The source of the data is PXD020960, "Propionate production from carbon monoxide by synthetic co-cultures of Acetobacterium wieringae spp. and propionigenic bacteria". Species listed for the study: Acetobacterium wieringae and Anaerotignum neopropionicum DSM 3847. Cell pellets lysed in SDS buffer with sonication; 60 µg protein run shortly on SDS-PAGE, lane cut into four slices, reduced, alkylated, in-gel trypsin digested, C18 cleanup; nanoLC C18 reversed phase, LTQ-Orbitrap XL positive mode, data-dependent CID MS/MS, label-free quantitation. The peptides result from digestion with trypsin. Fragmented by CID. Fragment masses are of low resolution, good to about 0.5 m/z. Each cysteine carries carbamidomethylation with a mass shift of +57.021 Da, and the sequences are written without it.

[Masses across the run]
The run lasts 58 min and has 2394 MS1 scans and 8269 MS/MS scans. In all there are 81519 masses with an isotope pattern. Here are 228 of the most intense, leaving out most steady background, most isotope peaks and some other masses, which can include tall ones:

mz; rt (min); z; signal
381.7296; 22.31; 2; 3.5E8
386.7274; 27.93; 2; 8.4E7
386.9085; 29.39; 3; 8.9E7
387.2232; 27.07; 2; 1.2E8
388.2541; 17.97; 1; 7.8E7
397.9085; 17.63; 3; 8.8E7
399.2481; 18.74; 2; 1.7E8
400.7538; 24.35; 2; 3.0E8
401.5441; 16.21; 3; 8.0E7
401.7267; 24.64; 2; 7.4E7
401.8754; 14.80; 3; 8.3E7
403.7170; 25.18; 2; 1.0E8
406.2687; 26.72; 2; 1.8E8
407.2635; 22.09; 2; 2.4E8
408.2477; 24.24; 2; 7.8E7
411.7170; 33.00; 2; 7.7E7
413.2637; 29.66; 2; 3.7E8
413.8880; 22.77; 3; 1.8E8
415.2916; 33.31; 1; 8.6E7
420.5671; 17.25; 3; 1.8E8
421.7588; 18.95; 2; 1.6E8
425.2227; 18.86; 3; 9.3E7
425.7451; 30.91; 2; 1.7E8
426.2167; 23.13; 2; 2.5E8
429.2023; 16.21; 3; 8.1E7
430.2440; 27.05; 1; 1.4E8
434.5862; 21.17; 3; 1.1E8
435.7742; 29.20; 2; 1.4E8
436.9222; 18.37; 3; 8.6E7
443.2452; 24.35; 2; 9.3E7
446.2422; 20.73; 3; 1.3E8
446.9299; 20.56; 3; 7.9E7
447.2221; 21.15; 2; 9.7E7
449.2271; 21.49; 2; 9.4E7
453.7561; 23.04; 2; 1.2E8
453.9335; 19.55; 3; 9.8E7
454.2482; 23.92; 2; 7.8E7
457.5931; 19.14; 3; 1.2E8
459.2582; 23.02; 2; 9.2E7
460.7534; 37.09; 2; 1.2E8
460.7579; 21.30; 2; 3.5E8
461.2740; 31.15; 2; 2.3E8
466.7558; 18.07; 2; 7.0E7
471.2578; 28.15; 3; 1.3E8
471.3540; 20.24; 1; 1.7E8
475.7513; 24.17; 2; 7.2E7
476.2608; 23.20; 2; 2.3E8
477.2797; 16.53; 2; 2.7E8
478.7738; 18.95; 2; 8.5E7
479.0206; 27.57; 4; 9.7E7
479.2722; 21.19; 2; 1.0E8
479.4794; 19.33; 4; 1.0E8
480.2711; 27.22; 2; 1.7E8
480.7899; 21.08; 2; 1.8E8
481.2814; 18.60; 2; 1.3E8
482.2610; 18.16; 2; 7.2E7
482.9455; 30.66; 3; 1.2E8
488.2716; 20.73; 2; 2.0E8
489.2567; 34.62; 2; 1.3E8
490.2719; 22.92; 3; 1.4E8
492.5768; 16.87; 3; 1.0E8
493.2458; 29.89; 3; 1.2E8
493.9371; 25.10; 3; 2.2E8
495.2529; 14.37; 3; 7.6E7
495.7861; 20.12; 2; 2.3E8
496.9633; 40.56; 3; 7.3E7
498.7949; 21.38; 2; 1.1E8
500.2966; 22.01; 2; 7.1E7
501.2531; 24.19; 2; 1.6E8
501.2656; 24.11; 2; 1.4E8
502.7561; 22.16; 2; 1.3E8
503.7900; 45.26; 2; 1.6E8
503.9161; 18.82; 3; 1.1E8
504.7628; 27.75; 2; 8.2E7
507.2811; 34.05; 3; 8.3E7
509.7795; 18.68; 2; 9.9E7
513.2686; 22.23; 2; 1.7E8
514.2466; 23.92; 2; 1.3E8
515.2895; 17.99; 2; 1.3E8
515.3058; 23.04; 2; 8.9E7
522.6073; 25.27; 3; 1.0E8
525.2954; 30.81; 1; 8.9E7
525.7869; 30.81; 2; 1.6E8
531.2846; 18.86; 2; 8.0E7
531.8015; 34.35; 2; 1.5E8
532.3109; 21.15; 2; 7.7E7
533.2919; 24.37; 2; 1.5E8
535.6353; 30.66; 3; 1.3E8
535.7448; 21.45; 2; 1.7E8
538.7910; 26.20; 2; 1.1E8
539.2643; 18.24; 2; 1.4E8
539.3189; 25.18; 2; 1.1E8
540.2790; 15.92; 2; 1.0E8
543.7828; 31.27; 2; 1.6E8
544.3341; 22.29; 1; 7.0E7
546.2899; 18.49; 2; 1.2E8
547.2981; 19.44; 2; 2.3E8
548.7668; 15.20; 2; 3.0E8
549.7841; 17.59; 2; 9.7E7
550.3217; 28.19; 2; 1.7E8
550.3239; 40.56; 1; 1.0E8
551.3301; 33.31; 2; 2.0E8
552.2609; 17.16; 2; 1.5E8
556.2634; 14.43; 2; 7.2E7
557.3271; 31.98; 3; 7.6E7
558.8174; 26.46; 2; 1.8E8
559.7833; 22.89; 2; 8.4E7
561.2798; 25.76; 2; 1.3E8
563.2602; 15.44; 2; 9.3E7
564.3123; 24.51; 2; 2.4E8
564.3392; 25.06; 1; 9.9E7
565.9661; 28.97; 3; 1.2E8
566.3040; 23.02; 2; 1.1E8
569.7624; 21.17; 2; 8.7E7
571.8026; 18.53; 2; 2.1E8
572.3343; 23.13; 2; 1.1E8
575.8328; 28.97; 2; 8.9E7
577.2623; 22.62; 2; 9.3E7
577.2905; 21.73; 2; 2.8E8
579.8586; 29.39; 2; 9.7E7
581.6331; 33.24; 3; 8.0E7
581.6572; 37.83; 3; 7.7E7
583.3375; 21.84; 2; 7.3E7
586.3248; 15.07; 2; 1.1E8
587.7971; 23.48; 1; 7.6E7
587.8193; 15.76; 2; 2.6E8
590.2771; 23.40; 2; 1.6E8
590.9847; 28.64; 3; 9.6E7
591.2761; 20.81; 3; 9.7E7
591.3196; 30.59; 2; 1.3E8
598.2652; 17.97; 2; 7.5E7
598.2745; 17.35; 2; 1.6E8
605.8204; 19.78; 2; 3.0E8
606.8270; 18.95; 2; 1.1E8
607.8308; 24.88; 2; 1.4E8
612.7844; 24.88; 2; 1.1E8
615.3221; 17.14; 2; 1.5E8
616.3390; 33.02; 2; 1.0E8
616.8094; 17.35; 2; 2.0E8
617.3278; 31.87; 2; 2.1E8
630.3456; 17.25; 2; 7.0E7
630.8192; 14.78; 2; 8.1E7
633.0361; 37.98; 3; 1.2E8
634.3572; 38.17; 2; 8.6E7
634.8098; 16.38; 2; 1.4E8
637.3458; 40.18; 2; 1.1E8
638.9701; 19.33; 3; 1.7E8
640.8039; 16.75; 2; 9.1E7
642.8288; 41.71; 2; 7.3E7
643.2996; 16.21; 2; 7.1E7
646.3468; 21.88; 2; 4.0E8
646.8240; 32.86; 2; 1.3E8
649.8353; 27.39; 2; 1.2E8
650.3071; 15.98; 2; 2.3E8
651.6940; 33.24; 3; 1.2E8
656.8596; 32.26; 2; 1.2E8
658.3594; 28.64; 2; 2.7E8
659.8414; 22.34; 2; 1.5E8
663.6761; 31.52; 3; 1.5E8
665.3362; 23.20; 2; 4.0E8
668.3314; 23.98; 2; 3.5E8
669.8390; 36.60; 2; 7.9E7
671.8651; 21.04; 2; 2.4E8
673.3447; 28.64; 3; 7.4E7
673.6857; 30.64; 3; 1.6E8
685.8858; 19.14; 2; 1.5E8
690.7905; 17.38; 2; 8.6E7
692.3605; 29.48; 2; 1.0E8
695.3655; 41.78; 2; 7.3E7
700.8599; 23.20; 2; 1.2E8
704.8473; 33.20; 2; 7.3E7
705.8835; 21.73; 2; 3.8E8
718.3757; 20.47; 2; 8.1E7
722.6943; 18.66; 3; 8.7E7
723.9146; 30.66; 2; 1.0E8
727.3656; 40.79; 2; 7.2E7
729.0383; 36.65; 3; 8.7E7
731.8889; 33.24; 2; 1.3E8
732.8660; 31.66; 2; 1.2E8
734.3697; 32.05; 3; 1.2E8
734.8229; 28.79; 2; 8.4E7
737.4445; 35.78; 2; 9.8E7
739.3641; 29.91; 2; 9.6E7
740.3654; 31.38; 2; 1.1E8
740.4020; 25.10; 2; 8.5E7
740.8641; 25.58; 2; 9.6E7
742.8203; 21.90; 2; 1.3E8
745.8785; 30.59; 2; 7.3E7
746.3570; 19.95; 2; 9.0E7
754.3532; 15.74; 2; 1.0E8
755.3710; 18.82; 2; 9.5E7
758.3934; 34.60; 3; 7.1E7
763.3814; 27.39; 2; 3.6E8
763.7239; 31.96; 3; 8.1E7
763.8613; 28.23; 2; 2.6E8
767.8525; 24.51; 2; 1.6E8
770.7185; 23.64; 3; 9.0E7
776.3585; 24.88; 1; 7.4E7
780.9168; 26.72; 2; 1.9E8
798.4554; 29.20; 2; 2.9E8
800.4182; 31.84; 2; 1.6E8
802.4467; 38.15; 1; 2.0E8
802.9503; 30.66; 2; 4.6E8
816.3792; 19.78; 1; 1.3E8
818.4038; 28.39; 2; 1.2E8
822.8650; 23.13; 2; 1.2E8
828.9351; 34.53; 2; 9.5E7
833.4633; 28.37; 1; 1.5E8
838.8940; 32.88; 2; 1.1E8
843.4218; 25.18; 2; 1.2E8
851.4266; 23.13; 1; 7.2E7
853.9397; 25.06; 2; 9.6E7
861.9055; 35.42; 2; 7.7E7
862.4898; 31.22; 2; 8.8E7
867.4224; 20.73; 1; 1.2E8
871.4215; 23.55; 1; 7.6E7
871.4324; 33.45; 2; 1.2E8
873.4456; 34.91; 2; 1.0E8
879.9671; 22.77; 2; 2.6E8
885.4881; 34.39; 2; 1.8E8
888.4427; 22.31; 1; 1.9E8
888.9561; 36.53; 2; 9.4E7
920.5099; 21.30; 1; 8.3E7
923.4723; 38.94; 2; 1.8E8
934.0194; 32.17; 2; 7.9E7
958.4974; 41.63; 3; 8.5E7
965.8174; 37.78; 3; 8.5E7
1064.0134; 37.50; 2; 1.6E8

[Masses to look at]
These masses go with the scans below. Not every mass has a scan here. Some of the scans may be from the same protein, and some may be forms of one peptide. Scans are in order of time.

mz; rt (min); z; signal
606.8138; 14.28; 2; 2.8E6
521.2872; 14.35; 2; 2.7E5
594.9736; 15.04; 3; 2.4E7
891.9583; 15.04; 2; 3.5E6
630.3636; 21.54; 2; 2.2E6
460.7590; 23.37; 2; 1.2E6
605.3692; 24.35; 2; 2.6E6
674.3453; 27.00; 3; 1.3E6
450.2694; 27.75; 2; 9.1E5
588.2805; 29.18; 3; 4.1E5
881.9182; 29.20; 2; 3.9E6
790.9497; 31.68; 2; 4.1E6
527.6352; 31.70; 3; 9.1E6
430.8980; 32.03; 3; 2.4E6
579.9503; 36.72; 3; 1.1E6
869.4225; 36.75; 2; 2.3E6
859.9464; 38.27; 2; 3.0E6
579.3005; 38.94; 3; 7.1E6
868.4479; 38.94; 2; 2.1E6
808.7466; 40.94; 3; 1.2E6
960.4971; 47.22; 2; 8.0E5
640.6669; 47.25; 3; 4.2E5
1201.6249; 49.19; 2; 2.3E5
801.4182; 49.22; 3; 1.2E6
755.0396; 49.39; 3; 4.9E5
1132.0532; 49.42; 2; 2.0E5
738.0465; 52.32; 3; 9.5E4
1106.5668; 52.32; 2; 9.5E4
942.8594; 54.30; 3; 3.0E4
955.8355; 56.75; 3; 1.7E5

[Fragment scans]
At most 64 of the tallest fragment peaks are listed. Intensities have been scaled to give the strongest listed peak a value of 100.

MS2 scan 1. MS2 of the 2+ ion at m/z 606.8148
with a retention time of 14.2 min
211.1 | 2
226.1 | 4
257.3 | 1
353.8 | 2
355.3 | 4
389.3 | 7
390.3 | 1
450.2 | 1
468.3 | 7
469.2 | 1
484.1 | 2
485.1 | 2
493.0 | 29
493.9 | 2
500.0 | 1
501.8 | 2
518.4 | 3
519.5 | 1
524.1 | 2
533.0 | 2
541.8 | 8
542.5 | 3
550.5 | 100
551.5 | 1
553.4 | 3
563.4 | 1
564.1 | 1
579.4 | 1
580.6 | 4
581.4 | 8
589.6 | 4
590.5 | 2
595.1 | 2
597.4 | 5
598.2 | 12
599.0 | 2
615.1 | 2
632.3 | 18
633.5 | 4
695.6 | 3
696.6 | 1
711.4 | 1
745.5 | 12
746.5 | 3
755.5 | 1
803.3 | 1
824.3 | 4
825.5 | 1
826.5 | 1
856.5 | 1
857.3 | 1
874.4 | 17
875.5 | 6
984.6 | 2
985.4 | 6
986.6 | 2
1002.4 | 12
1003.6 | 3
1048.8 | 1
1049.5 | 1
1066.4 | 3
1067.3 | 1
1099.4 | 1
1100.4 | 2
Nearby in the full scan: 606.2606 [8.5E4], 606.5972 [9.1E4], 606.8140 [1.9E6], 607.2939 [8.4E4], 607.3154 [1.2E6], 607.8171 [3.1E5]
Possible sequences:
#1 LPQEINENQK | 99%
From: Ferrous iron transport protein B (feoB_2, A0A136WCM2, Anaerotignum neopropionicum)
Identified fragments: 389.3 (y3); 518.4 (y4); 632.3 (y5); 745.5 (y6); 874.4 (y7); 1002.4 (y8); 501.8 (y8^2+); 550.5 (y9^2+); 468.3 (b4); 581.4 (b5); 984.6 (y8-H2O); 985.4 (y8-NH3); 493.0 (y8-H2O^2+); 553.4 (a5); 390.3 (y3 isotope); 469.2 (b4 isotope); 519.5 (y4 isotope); 633.5 (y5 isotope); 746.5 (y6 isotope); 875.5 (y7 isotope); 986.6 (y8-NH3 isotope); 1003.6 (y8 isotope)

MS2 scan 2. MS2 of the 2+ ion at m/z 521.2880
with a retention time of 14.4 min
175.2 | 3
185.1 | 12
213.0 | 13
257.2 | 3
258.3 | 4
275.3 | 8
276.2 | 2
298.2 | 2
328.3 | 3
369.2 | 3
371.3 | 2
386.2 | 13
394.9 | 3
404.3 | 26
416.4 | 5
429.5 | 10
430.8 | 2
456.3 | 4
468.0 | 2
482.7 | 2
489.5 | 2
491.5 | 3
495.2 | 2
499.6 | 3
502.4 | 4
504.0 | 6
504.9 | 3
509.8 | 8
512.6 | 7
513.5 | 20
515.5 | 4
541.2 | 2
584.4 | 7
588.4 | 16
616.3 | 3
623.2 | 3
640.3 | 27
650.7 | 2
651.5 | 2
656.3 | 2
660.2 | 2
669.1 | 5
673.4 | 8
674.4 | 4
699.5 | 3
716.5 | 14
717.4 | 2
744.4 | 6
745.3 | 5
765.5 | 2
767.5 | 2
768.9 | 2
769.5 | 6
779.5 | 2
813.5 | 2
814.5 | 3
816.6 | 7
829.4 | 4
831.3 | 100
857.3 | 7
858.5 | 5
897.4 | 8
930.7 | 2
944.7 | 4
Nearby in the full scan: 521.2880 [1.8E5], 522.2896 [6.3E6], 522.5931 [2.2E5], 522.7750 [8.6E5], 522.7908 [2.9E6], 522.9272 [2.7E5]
Possible sequences:
#1 IALAGNPNSGK | 75%
From: Ferrous iron transport protein B (feoB_2, A0A136WCM2, Anaerotignum neopropionicum), if the peptide is right
Identified fragments: 616.3 (y6); 673.4 (y7); 744.4 (y8); 857.3 (y9); 429.5 (y9^2+); 185.1 (b2); 369.2 (b4); 674.4 (y7 isotope)

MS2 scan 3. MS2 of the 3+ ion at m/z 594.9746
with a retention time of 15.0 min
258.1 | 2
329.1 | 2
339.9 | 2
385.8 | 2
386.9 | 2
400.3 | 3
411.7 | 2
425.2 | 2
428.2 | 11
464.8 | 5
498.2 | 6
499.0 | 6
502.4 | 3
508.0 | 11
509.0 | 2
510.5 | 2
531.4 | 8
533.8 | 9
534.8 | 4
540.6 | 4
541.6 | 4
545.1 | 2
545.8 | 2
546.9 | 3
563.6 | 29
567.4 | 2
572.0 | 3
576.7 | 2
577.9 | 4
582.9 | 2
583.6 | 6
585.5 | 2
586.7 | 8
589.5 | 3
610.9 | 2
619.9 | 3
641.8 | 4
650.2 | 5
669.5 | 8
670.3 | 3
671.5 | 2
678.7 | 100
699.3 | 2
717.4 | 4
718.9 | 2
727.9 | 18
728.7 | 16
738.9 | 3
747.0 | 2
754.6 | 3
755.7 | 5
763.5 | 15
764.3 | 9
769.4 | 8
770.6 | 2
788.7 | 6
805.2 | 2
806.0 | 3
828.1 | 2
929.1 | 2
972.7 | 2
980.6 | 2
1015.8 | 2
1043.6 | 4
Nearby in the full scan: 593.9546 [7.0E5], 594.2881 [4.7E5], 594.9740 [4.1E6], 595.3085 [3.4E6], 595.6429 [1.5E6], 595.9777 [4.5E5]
Possible sequences:
#1 GAEAVGRQPEAQSDIVR | 99%
From: ATP synthase subunit c (atpE_2, A0A1F2PFR6)
Identified fragments: 502.4 (y4); 717.4 (y6); 788.7 (y7); 508.0 (y9^2+); 572.0 (y10^2+); 678.7 (y12^2+); 727.9 (y13^2+); 763.5 (y14^2+); 258.1 (b3); 329.1 (b4); 428.2 (b5); 769.4 (b8); 533.8 (b11^2+); 669.5 (y12-H2O^2+); 770.6 (b8 isotope)

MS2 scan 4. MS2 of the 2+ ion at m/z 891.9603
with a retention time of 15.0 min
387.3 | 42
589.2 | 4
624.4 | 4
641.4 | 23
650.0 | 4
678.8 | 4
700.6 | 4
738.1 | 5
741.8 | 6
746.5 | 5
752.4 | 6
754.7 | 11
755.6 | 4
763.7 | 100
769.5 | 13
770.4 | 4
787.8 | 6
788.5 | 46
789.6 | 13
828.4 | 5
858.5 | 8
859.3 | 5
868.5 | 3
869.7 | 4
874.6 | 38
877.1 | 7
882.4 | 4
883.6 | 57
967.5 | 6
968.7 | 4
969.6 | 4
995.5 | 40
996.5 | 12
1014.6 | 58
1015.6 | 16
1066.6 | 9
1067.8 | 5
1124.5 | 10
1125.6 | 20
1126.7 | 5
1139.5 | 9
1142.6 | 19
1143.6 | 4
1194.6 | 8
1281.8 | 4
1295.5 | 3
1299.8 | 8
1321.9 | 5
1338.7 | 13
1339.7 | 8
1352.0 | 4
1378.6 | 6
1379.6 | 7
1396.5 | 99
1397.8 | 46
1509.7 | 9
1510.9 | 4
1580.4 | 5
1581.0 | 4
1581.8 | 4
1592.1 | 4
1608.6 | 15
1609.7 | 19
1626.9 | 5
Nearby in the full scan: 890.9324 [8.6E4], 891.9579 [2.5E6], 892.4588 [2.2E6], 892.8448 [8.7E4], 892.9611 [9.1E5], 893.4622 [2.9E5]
The same neutral mass as scan 3, at another charge and at about the same time. Shared peaks include that scan's b8, y7 and y14^2+.
Possible sequences:
#1 GAEAVGRQPEAQSDIVR | 99%
From: ATP synthase subunit c (atpE_2, A0A1F2PFR6)
Identified fragments: 387.3 (y3); 788.5 (y7); 1014.6 (y9); 1142.6 (y10); 650.0 (y11^2+); 763.7 (y14^2+); 641.4 (b7); 769.5 (b8); 995.5 (b10); 1066.6 (b11); 1194.6 (b12); 1396.5 (b14); 1509.7 (b15); 1124.5 (y10-H2O); 1125.6 (y10-NH3); 1338.7 (y12-NH3); 624.4 (b7-NH3); 752.4 (b8-NH3); 1378.6 (b14-H2O); 1379.6 (b14-NH3); 967.5 (a10); 789.6 (y7 isotope); 1015.6 (y9 isotope); 1067.8 (b11 isotope); 1126.7 (y10-NH3 isotope); 1143.6 (y10 isotope); 1339.7 (y12-NH3 isotope); 1510.9 (b15 isotope)

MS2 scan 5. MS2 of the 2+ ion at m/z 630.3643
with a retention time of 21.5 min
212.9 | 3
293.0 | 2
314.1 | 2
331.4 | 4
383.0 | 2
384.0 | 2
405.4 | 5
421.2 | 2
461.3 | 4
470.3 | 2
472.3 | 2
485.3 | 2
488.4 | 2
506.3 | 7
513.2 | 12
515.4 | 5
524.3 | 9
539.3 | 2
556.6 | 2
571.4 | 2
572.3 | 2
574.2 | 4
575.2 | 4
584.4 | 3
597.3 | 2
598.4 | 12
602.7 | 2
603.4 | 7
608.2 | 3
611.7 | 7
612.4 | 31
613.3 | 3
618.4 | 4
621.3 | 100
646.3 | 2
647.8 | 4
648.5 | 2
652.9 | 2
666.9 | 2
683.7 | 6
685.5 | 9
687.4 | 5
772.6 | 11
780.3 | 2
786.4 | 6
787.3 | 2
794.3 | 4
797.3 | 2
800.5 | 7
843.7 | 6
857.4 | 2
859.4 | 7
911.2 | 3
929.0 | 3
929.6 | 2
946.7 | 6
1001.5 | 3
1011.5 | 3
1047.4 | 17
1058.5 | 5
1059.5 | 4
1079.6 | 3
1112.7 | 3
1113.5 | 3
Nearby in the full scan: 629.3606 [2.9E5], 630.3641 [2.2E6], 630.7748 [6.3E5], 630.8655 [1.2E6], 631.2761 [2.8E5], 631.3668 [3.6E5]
Possible sequences:
#1 VLTSSSSPGIALK | 99%
From: NADH-dependent phenylglyoxylate dehydrogenase subunit alpha (padG_2, A0A136WE16, Anaerotignum neopropionicum)
Identified fragments: 331.4 (y3); 598.4 (y6); 685.5 (y7); 772.6 (y8); 859.4 (y9); 946.7 (y10); 1047.4 (y11); 524.3 (y11^2+); 488.4 (b5); 1113.5 (b12); 470.3 (b5-H2O); 621.3 (prec-H2O^2+)

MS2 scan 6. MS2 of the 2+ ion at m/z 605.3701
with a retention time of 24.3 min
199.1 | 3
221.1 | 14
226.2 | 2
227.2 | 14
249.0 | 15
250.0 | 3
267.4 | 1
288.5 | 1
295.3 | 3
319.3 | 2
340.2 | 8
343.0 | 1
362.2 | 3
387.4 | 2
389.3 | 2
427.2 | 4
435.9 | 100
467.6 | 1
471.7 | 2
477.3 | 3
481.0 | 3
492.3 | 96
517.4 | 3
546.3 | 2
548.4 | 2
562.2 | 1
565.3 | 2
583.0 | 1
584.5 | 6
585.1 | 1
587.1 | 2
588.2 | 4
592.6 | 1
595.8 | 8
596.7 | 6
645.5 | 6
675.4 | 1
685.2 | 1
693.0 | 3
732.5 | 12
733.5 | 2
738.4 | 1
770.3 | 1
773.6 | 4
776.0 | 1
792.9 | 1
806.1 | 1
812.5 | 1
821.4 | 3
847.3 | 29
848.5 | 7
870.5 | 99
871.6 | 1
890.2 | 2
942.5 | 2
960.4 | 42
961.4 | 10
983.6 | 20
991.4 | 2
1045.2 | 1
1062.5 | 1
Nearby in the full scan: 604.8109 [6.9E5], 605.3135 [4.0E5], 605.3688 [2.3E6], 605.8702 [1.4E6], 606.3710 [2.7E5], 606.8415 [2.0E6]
Possible sequences:
#1 LILPQQQTIR | 99%
From: [FeFe] hydrogenase H-cluster maturation GTPase HydF (hydF, A0ABY6HG57)
Identified fragments: 389.3 (y3); 517.4 (y4); 645.5 (y5); 773.6 (y6); 870.5 (y7); 435.9 (y7^2+); 983.6 (y8); 492.3 (y8^2+); 227.2 (b2); 340.2 (b3); 821.4 (b7); 199.1 (a2); 871.6 (y7 isotope)

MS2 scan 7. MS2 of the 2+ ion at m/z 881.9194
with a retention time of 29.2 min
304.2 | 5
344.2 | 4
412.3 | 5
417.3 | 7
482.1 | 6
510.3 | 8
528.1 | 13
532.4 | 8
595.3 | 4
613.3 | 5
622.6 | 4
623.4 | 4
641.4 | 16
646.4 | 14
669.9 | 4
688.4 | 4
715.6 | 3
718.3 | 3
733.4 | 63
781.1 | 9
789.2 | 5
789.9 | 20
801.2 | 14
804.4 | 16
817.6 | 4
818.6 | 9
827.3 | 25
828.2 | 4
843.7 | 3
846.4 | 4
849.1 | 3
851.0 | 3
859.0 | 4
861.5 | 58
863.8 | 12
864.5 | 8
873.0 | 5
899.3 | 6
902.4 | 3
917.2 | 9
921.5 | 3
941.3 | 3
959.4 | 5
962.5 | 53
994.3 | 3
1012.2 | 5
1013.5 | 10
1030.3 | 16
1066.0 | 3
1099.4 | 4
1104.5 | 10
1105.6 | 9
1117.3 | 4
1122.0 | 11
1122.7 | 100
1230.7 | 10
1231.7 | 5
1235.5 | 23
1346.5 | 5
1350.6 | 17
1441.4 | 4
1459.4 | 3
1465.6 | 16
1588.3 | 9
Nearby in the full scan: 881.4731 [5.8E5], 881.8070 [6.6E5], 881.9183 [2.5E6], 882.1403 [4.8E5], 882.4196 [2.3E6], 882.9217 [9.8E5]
Possible sequences:
#1 IALDDICTGASNDIER | 99%
From: ATP-dependent zinc metalloprotease FtsH (ftsH, A0ABY6HMB8)
Identified fragments: 304.2 (y2); 417.3 (y3); 532.4 (y4); 646.4 (y5); 733.4 (y6); 804.4 (y7); 861.5 (y8); 962.5 (y9); 1122.7 (y10); 1235.5 (y11); 1350.6 (y12); 1465.6 (y13); 789.9 (y14^2+); 528.1 (b5); 641.4 (b6); 801.2 (b7); 902.4 (b8); 959.4 (b9); 1030.3 (b10); 1346.5 (b13); 1104.5 (y10-H2O); 781.1 (y14-H2O^2+); 510.3 (b5-H2O); 623.4 (b6-H2O); 941.3 (b9-H2O); 1099.4 (b11-H2O); 613.3 (a6); 873.0 (prec-H2O^2+)

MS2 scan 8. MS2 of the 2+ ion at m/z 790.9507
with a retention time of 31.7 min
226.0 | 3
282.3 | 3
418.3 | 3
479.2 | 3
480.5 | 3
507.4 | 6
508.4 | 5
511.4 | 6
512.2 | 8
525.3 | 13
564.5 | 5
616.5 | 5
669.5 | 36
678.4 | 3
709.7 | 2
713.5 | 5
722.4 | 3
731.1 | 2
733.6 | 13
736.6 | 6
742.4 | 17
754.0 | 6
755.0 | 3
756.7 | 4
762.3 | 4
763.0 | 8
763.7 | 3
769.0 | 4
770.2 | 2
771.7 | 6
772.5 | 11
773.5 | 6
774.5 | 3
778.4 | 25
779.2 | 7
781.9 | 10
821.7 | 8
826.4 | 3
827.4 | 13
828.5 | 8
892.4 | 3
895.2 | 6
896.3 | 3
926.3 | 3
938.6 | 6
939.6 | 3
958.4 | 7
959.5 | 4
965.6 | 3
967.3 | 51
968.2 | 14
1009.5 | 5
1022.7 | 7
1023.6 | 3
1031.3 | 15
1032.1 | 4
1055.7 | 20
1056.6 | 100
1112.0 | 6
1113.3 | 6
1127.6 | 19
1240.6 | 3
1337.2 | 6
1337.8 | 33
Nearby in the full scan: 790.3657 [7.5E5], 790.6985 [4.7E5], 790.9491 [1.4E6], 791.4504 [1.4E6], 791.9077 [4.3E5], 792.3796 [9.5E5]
Possible sequences:
#1 DKPLAPEVDLATIAK | 99%
From: ATP-dependent zinc metalloprotease FtsH (ftsH, A0ABY6HMB8)
Identified fragments: 616.5 (y6); 480.5 (y9^2+); 1056.6 (y10); 1127.6 (y11); 564.5 (y11^2+); 1240.6 (y12); 1337.8 (y13); 669.5 (y13^2+); 525.3 (b5); 965.6 (b9); 713.5 (y7-H2O); 507.4 (b5-H2O); 733.6 (y14^2+ or b7-H2O); 781.9 (prec-H2O^2+)

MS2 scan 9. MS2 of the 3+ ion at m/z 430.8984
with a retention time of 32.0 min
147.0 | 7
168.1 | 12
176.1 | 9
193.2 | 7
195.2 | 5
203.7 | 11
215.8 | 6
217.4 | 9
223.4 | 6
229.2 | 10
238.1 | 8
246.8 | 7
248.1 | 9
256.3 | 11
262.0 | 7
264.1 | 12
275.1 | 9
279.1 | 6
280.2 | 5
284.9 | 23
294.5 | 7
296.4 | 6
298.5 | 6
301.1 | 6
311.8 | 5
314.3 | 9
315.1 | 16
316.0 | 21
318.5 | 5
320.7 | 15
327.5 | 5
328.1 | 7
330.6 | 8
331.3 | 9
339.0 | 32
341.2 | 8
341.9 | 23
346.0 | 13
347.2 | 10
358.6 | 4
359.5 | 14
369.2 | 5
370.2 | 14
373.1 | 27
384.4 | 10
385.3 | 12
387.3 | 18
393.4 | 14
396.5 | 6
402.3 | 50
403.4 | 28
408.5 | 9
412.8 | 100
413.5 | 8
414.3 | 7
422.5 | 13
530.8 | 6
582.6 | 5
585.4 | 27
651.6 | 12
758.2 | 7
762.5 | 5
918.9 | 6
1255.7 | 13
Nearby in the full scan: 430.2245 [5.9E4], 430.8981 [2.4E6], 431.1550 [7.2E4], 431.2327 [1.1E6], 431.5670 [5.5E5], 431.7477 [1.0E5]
Possible sequences: no peptide assigned

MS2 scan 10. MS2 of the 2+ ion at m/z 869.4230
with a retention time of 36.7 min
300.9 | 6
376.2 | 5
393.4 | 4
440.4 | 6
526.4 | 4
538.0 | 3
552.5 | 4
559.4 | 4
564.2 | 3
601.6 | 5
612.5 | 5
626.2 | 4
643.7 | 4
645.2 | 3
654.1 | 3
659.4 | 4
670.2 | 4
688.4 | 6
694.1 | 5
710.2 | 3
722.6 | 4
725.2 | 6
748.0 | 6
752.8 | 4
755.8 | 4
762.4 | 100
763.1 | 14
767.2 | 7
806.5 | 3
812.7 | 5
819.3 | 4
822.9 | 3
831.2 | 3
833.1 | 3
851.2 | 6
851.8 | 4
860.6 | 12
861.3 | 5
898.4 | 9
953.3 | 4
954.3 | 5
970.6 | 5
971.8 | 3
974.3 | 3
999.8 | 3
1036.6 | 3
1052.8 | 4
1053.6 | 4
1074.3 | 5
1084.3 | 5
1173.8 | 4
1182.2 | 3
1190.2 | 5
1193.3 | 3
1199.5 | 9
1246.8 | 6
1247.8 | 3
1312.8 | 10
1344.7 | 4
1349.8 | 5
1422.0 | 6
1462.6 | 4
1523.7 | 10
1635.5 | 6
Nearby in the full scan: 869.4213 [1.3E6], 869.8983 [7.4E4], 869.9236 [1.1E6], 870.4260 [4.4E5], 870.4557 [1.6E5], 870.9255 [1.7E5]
Possible sequences:
#1 LTPNLDADMSQYLEK | 99%
From: FAD-dependent oxidoreductase (LNN31_13275, A0ABY6HB66)
Identified fragments: 767.2 (y6); 898.4 (y7); 1199.5 (y10); 1312.8 (y11); 1523.7 (y13); 762.4 (y13^2+); 725.2 (b7); 1349.8 (b12); 1462.6 (b13); 953.3 (b9-H2O); 954.3 (b9-NH3); 626.2 (a6); 860.6 (prec-H2O^2+)

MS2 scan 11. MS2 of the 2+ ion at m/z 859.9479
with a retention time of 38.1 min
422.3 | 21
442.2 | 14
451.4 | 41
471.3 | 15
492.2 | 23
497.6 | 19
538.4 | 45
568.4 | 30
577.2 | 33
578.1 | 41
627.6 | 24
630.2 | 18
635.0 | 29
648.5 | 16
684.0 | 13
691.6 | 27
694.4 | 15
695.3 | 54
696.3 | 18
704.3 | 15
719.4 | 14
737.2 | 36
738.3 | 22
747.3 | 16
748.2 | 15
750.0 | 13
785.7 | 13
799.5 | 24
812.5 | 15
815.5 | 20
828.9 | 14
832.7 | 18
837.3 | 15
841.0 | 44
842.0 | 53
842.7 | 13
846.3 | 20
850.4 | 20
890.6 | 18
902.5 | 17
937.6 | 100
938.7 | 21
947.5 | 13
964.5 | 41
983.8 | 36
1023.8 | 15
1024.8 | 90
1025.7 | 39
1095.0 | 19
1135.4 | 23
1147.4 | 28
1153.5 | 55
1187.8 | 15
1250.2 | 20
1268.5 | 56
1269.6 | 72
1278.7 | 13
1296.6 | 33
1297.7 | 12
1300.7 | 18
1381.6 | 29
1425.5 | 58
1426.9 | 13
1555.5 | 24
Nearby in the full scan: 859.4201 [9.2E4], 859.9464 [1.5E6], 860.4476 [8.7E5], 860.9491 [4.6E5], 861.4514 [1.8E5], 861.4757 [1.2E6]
Possible sequences: not identified

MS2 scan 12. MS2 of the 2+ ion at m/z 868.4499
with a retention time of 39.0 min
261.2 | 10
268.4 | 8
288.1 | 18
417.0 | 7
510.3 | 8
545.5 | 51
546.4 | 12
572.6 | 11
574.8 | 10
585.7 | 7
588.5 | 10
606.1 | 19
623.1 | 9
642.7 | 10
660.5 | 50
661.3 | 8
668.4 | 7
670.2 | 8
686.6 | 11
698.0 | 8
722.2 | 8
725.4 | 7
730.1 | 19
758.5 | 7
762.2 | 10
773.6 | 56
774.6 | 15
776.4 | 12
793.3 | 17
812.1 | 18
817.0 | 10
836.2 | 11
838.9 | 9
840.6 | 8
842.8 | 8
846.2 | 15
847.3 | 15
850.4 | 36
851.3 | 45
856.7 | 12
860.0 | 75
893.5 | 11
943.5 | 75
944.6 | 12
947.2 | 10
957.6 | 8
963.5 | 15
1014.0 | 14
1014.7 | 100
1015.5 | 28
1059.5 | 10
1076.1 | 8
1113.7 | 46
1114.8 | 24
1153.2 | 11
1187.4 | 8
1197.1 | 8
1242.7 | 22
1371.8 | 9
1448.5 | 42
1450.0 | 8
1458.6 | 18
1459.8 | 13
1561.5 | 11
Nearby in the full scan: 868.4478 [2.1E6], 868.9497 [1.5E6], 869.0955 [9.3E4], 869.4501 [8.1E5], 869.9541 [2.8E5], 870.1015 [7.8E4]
Possible sequences:
#1 NYSEEVAAVIDKEIR | 99%
From: ATP-dependent zinc metalloprotease FtsH (ftsH, A0ABY6HMB8)
Identified fragments: 288.1 (y2); 417.0 (y3); 545.5 (y4); 773.6 (y6); 943.5 (y8); 1014.7 (y9); 1113.7 (y10); 1242.7 (y11); 1371.8 (y12); 686.6 (y12^2+); 1458.6 (y13); 730.1 (y13^2+); 623.1 (b5); 722.2 (b6); 793.3 (b7); 963.5 (b9); 1448.5 (b13); 261.2 (b2-NH3); 606.1 (b5-NH3); 776.4 (b7-NH3); 846.2 (b8-H2O); 1059.5 (b10-NH3); 660.5 (y5 or b12^2+); 546.4 (y4 isotope); 774.6 (y6 isotope); 944.6 (y8 isotope); 1015.5 (y9 isotope); 1114.8 (y10 isotope)

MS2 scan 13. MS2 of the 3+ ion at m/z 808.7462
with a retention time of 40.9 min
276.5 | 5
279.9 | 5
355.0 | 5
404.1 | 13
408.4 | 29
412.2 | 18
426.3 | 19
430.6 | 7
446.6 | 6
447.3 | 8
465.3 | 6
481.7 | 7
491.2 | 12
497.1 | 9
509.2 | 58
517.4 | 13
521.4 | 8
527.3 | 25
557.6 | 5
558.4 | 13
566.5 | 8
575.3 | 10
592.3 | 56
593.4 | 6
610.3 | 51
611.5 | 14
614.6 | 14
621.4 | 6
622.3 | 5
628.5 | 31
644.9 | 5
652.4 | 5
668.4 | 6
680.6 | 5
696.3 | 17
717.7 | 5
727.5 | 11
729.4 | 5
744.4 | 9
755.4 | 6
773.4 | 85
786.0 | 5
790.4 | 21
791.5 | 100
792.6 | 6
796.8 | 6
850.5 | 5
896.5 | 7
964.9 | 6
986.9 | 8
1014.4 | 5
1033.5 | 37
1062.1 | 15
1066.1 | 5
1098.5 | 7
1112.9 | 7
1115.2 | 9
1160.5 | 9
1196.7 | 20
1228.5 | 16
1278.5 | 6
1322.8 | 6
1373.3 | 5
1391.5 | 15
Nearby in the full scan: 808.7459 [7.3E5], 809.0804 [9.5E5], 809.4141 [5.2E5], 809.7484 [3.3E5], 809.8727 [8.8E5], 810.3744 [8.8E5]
Possible sequences:
#1 ICGENITGGNVIYPGNLSTGIFK | 60%
From: FAD-dependent oxidoreductase (LNN31_13275, A0ABY6HB66), if the peptide is right
Identified fragments: 652.4 (y6); 1033.5 (y10); 517.4 (y10^2+); 1196.7 (y11); 790.4 (y15^2+); 1115.2 (b11); 558.4 (b11^2+); 1228.5 (b12); 614.6 (b12^2+); 1391.5 (b13); 773.4 (b15^2+); 1066.1 (b21^2+); 447.3 (y4-NH3); 1098.5 (b11-NH3)

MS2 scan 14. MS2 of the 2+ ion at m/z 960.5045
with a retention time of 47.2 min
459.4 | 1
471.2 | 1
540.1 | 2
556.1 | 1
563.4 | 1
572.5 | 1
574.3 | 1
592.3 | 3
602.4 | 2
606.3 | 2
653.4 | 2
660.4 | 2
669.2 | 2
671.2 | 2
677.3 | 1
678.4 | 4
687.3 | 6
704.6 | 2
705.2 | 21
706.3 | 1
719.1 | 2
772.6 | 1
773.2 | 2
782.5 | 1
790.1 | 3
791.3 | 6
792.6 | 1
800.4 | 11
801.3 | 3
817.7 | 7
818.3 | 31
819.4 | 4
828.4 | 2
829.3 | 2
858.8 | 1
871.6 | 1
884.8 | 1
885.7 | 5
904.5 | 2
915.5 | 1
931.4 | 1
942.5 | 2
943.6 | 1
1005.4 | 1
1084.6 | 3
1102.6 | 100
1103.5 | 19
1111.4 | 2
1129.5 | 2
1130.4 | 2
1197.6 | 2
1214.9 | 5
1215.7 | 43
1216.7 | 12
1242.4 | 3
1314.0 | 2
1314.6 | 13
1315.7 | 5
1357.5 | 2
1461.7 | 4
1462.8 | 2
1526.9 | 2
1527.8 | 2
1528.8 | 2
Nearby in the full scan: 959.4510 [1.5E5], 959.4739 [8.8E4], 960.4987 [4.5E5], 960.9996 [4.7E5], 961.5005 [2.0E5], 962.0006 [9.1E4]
Possible sequences:
#1 ITDEFVLPTIIDTAEDK | 90%
From: 2,3-bisphosphoglycerate-independent phosphoglycerate mutase (gpmI, A0A5D0WPG1)
Identified fragments: 678.4 (y6); 791.3 (y7); 1102.6 (y10); 1215.7 (y11); 1314.6 (y12); 1461.7 (y13); 606.3 (b5); 705.2 (b6); 818.3 (b7); 1129.5 (b10); 1084.6 (y10-H2O); 687.3 (b6-H2O); 800.4 (b7-H2O); 1111.4 (b10-H2O); 706.3 (b6 isotope); 819.4 (b7 isotope); 1103.5 (y10 isotope); 1130.4 (b10 isotope); 1216.7 (y11 isotope); 1315.7 (y12 isotope); 1462.8 (y13 isotope)

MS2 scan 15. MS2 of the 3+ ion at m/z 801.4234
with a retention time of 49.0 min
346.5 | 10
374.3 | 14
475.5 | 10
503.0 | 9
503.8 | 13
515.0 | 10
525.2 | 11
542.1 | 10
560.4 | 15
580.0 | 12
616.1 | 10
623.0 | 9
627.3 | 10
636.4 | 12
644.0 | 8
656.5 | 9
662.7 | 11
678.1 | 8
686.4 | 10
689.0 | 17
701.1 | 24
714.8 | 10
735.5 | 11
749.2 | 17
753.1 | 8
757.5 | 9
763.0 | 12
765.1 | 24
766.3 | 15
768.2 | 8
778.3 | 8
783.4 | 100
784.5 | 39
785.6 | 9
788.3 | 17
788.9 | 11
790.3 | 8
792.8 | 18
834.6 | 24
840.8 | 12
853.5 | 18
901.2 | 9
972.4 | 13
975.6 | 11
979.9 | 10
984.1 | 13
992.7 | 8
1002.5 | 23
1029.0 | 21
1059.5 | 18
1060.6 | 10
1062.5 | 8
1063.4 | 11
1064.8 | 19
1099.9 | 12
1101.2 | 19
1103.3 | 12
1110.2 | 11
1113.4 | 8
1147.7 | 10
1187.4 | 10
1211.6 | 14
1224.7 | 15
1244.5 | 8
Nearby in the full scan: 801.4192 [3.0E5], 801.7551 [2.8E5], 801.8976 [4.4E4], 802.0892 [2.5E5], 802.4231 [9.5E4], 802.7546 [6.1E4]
Possible sequences:
#1 ACSAIGAGIAMIAGVGPGIGQGFAAGK | 90%
From: ATP synthase subunit c (atpE_2, A0A1F2PFR6)
Identified fragments: 678.1 (y7); 735.5 (y8); 1002.5 (y11); 1059.5 (y12); 580.0 (y13^2+); 644.0 (y15^2+); 560.4 (b6); 1187.4 (b13); 1244.5 (b14); 623.0 (b14^2+); 749.2 (b17^2+); 778.3 (b18^2+); 834.6 (b19^2+); 1029.0 (b23^2+); 1064.8 (b24^2+); 1099.9 (b25^2+); 542.1 (b6-H2O); 783.4 (b9-H2O); 784.5 (b9-H2O isotope); 1060.6 (y12 isotope)

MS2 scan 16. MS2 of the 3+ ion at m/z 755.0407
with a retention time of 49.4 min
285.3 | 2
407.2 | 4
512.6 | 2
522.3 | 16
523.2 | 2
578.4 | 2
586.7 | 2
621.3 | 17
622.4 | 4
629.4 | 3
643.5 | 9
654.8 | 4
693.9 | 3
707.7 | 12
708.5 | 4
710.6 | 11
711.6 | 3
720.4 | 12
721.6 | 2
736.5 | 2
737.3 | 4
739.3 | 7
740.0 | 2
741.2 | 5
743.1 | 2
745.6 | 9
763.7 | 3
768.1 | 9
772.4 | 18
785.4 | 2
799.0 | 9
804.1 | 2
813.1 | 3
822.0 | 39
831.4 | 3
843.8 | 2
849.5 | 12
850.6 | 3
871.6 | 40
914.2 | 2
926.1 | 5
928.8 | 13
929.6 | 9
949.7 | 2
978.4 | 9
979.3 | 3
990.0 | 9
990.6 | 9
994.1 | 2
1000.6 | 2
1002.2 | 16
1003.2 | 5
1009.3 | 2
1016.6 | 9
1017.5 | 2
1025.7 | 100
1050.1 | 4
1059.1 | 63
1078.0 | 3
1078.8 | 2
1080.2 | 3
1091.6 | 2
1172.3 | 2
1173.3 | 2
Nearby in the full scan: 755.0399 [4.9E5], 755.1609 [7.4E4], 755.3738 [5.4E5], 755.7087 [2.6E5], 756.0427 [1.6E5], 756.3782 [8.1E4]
Possible sequences:
#1 NVAGADEEKEELEEVVDFLK | 99%
From: ATP-dependent zinc metalloprotease FtsH (ftsH, A0ABY6HMB8)
Identified fragments: 407.2 (y3); 522.3 (y4); 621.3 (y5); 720.4 (y6); 849.5 (y7); 978.4 (y8); 1091.6 (y9); 739.3 (y12^2+); 926.1 (y15^2+); 990.0 (y17^2+); 1025.7 (y18^2+); 586.7 (b11^2+); 643.5 (b12^2+); 707.7 (b13^2+); 772.4 (b14^2+); 822.0 (b15^2+); 871.6 (b16^2+); 928.8 (b17^2+); 1059.1 (b19^2+); 831.4 (y7-H2O); 1016.6 (y18-H2O^2+); 1050.1 (b19-H2O^2+); 523.2 (y4 isotope); 622.4 (y5 isotope); 850.6 (y7 isotope); 979.3 (y8 isotope)

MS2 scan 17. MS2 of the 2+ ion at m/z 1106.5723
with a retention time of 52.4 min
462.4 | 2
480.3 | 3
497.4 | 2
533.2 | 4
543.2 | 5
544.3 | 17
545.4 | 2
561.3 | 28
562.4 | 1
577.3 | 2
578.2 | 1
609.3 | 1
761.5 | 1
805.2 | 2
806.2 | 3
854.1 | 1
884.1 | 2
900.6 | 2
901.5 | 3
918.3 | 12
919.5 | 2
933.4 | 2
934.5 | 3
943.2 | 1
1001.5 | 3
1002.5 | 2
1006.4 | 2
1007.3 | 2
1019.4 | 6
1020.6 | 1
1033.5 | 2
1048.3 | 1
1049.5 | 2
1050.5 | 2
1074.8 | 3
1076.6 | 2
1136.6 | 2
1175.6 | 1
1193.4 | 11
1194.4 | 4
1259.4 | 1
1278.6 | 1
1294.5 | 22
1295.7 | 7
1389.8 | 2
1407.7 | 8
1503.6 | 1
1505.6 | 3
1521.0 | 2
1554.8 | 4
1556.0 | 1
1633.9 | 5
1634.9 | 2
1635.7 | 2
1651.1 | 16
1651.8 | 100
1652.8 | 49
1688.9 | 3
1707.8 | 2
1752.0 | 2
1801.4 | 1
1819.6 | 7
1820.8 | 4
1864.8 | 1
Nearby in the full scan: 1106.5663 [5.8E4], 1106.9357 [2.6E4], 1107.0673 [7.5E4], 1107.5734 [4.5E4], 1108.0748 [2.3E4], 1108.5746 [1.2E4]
Possible sequences:
#1 SLM[+15.9949]NVPFITGSDELDALFVK | 99%
From: Phosphoserine aminotransferase (serC, A0A5D0WNC9)
Identified fragments: 577.3 (y5); 934.5 (y8); 1049.5 (y9); 1136.6 (y10); 1193.4 (y11); 1294.5 (y12); 1554.8 (y14); 1651.8 (y15); 561.3 (b5); 918.3 (b8); 1019.4 (b9); 1278.6 (b12); 1819.6 (b17); 1633.9 (y15-H2O); 543.2 (b5-H2O); 544.3 (b5-NH3); 901.5 (b8-NH3); 1001.5 (b9-H2O); 1688.9 (b16-H2O); 533.2 (a5); 545.4 (b5-NH3 isotope); 562.4 (b5 isotope); 919.5 (b8 isotope); 1020.6 (b9 isotope); 1050.5 (y9 isotope); 1194.4 (y11 isotope); 1295.7 (y12 isotope); 1652.8 (y15 isotope)

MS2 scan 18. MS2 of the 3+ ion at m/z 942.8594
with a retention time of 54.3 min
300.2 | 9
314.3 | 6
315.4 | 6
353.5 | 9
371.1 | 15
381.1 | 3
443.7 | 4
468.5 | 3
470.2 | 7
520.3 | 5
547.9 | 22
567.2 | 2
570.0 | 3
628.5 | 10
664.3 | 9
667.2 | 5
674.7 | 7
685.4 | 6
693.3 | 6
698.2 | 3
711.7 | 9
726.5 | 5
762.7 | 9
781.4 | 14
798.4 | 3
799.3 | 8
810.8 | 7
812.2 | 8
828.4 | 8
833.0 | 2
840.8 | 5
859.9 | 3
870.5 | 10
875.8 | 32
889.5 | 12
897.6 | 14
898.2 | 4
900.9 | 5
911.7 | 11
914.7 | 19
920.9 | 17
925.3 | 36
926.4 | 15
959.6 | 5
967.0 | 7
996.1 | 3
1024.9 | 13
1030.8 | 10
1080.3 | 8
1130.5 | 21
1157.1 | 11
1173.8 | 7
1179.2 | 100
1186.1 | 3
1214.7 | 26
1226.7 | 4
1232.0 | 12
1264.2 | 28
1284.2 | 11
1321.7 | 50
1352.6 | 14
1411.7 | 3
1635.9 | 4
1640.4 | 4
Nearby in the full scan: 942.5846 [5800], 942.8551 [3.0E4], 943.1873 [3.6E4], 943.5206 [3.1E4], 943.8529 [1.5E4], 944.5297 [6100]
Possible sequences:
#1 LADVAPTLLDLMGLAKPAQM[+15.9949]TGETLIK | 80%
#2 LADVAPTLLDLM[+15.9949]GLAKPAQMTGETLIK | 10%
Positional isomers that this scan does not fully resolve.
From: 2,3-bisphosphoglycerate-independent phosphoglycerate mutase (gpmI, A0A5D0WPG1)
Identified fragments for the leading candidate: 967.0 (y18^2+); 1080.3 (y20^2+); 1130.5 (y21^2+); 1179.2 (y22^2+); 1214.7 (y23^2+); 1264.2 (y24^2+); 1321.7 (y25^2+); 300.2 (b3); 470.2 (b5); 567.2 (b6); 781.4 (b8); 812.2 (b16^2+); 1284.2 (b25^2+); 875.8 (y25-H2O^3+); 1024.9 (b20-H2O^2+ or b20-NH3^2+)

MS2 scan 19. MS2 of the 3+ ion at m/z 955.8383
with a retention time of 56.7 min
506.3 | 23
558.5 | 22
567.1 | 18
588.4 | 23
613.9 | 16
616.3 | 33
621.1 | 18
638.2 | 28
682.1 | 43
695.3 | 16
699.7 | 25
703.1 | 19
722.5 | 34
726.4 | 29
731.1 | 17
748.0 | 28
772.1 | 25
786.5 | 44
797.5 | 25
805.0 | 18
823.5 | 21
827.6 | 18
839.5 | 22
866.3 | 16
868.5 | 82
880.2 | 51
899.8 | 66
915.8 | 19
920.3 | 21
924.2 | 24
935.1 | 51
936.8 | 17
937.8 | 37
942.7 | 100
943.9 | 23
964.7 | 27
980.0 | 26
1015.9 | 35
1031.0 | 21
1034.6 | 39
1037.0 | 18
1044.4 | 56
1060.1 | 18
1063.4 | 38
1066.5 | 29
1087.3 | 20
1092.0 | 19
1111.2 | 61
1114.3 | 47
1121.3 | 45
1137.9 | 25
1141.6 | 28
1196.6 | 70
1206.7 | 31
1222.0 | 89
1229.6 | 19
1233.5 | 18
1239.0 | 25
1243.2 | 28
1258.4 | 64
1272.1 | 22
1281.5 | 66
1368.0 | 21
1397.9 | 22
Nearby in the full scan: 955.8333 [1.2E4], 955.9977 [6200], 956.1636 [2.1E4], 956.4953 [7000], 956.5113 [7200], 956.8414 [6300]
Possible sequences:
#1 SSLINALTDQSVAVISDVAGTTTDPVYK | 60%
From: [FeFe] hydrogenase H-cluster maturation GTPase HydF (hydF, A0ABY6HG57), if the peptide is right
Identified fragments: 506.3 (y4); 722.5 (y6); 823.5 (y7); 868.5 (y17^2+); 1233.5 (y24^2+); 1229.6 (b12); 748.0 (b15-H2O^2+); 1114.3 (b23-H2O^2+)

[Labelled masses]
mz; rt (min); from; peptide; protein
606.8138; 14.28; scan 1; LPQEINENQK; Ferrous iron transport protein B (A0A136WCM2)
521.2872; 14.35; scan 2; IALAGNPNSGK (uncertain); Ferrous iron transport protein B (A0A136WCM2), if the peptide is right
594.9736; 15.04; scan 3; GAEAVGRQPEAQSDIVR; ATP synthase subunit c (A0A1F2PFR6)
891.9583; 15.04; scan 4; GAEAVGRQPEAQSDIVR; ATP synthase subunit c (A0A1F2PFR6)
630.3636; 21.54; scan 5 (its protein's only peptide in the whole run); VLTSSSSPGIALK; NADH-dependent phenylglyoxylate dehydrogenase subunit alpha (A0A136WE16) (rests on one peptide)
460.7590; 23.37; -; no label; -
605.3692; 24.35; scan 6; LILPQQQTIR; hydF
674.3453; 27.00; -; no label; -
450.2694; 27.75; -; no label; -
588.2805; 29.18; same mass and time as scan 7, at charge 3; IALDDICTGASNDIER; ftsH
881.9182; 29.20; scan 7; IALDDICTGASNDIER; ftsH
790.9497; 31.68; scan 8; DKPLAPEVDLATIAK; ftsH
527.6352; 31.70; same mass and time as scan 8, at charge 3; DKPLAPEVDLATIAK; ftsH
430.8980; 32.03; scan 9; no label; -
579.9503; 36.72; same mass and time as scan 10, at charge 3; LTPNLDADMSQYLEK; FAD-dependent oxidoreductase (A0ABY6HB66)
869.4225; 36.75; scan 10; LTPNLDADMSQYLEK; FAD-dependent oxidoreductase (A0ABY6HB66)
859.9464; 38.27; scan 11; no label; -
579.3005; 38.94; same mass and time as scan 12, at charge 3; NYSEEVAAVIDKEIR; ftsH
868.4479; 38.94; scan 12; NYSEEVAAVIDKEIR; ftsH
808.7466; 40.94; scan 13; ICGENITGGNVIYPGNLSTGIFK (uncertain); FAD-dependent oxidoreductase (A0ABY6HB66), if the peptide is right
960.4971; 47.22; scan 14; ITDEFVLPTIIDTAEDK; gpmI
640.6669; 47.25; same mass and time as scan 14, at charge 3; ITDEFVLPTIIDTAEDK; gpmI
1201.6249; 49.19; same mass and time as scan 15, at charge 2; ACSAIGAGIAMIAGVGPGIGQGFAAGK; ATP synthase subunit c (A0A1F2PFR6)
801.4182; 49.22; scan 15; ACSAIGAGIAMIAGVGPGIGQGFAAGK; ATP synthase subunit c (A0A1F2PFR6)
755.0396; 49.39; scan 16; NVAGADEEKEELEEVVDFLK; ftsH
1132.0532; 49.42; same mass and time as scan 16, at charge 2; NVAGADEEKEELEEVVDFLK; ftsH
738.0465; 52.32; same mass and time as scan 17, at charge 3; SLM[+15.9949]NVPFITGSDELDALFVK; serC
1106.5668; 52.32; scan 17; SLM[+15.9949]NVPFITGSDELDALFVK; serC
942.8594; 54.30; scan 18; LADVAPTLLDLMGLAKPAQM[+15.9949]TGETLIK (site uncertain); gpmI
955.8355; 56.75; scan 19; SSLINALTDQSVAVISDVAGTTTDPVYK (uncertain); hydF, if the peptide is right

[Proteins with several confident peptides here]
- Scans 3, 4 and 15: 2 peptides of ATP synthase subunit c (atpE_2, A0A1F2PFR6). These scans cover residues 9-52 of its 83 residues.
- Scans 7, 8, 12 and 16: 4 peptides of ATP-dependent zinc metalloprotease FtsH (ftsH, A0ABY6HMB8). These scans cover residues 150-169, 334-348, 475-490 and 532-546 of its 608 residues.
- Scans 14 and 18: 2 peptides of 2,3-bisphosphoglycerate-independent phosphoglycerate mutase (gpmI, A0A5D0WPG1). These scans cover residues 228-244 and 483-509 of its 511 residues.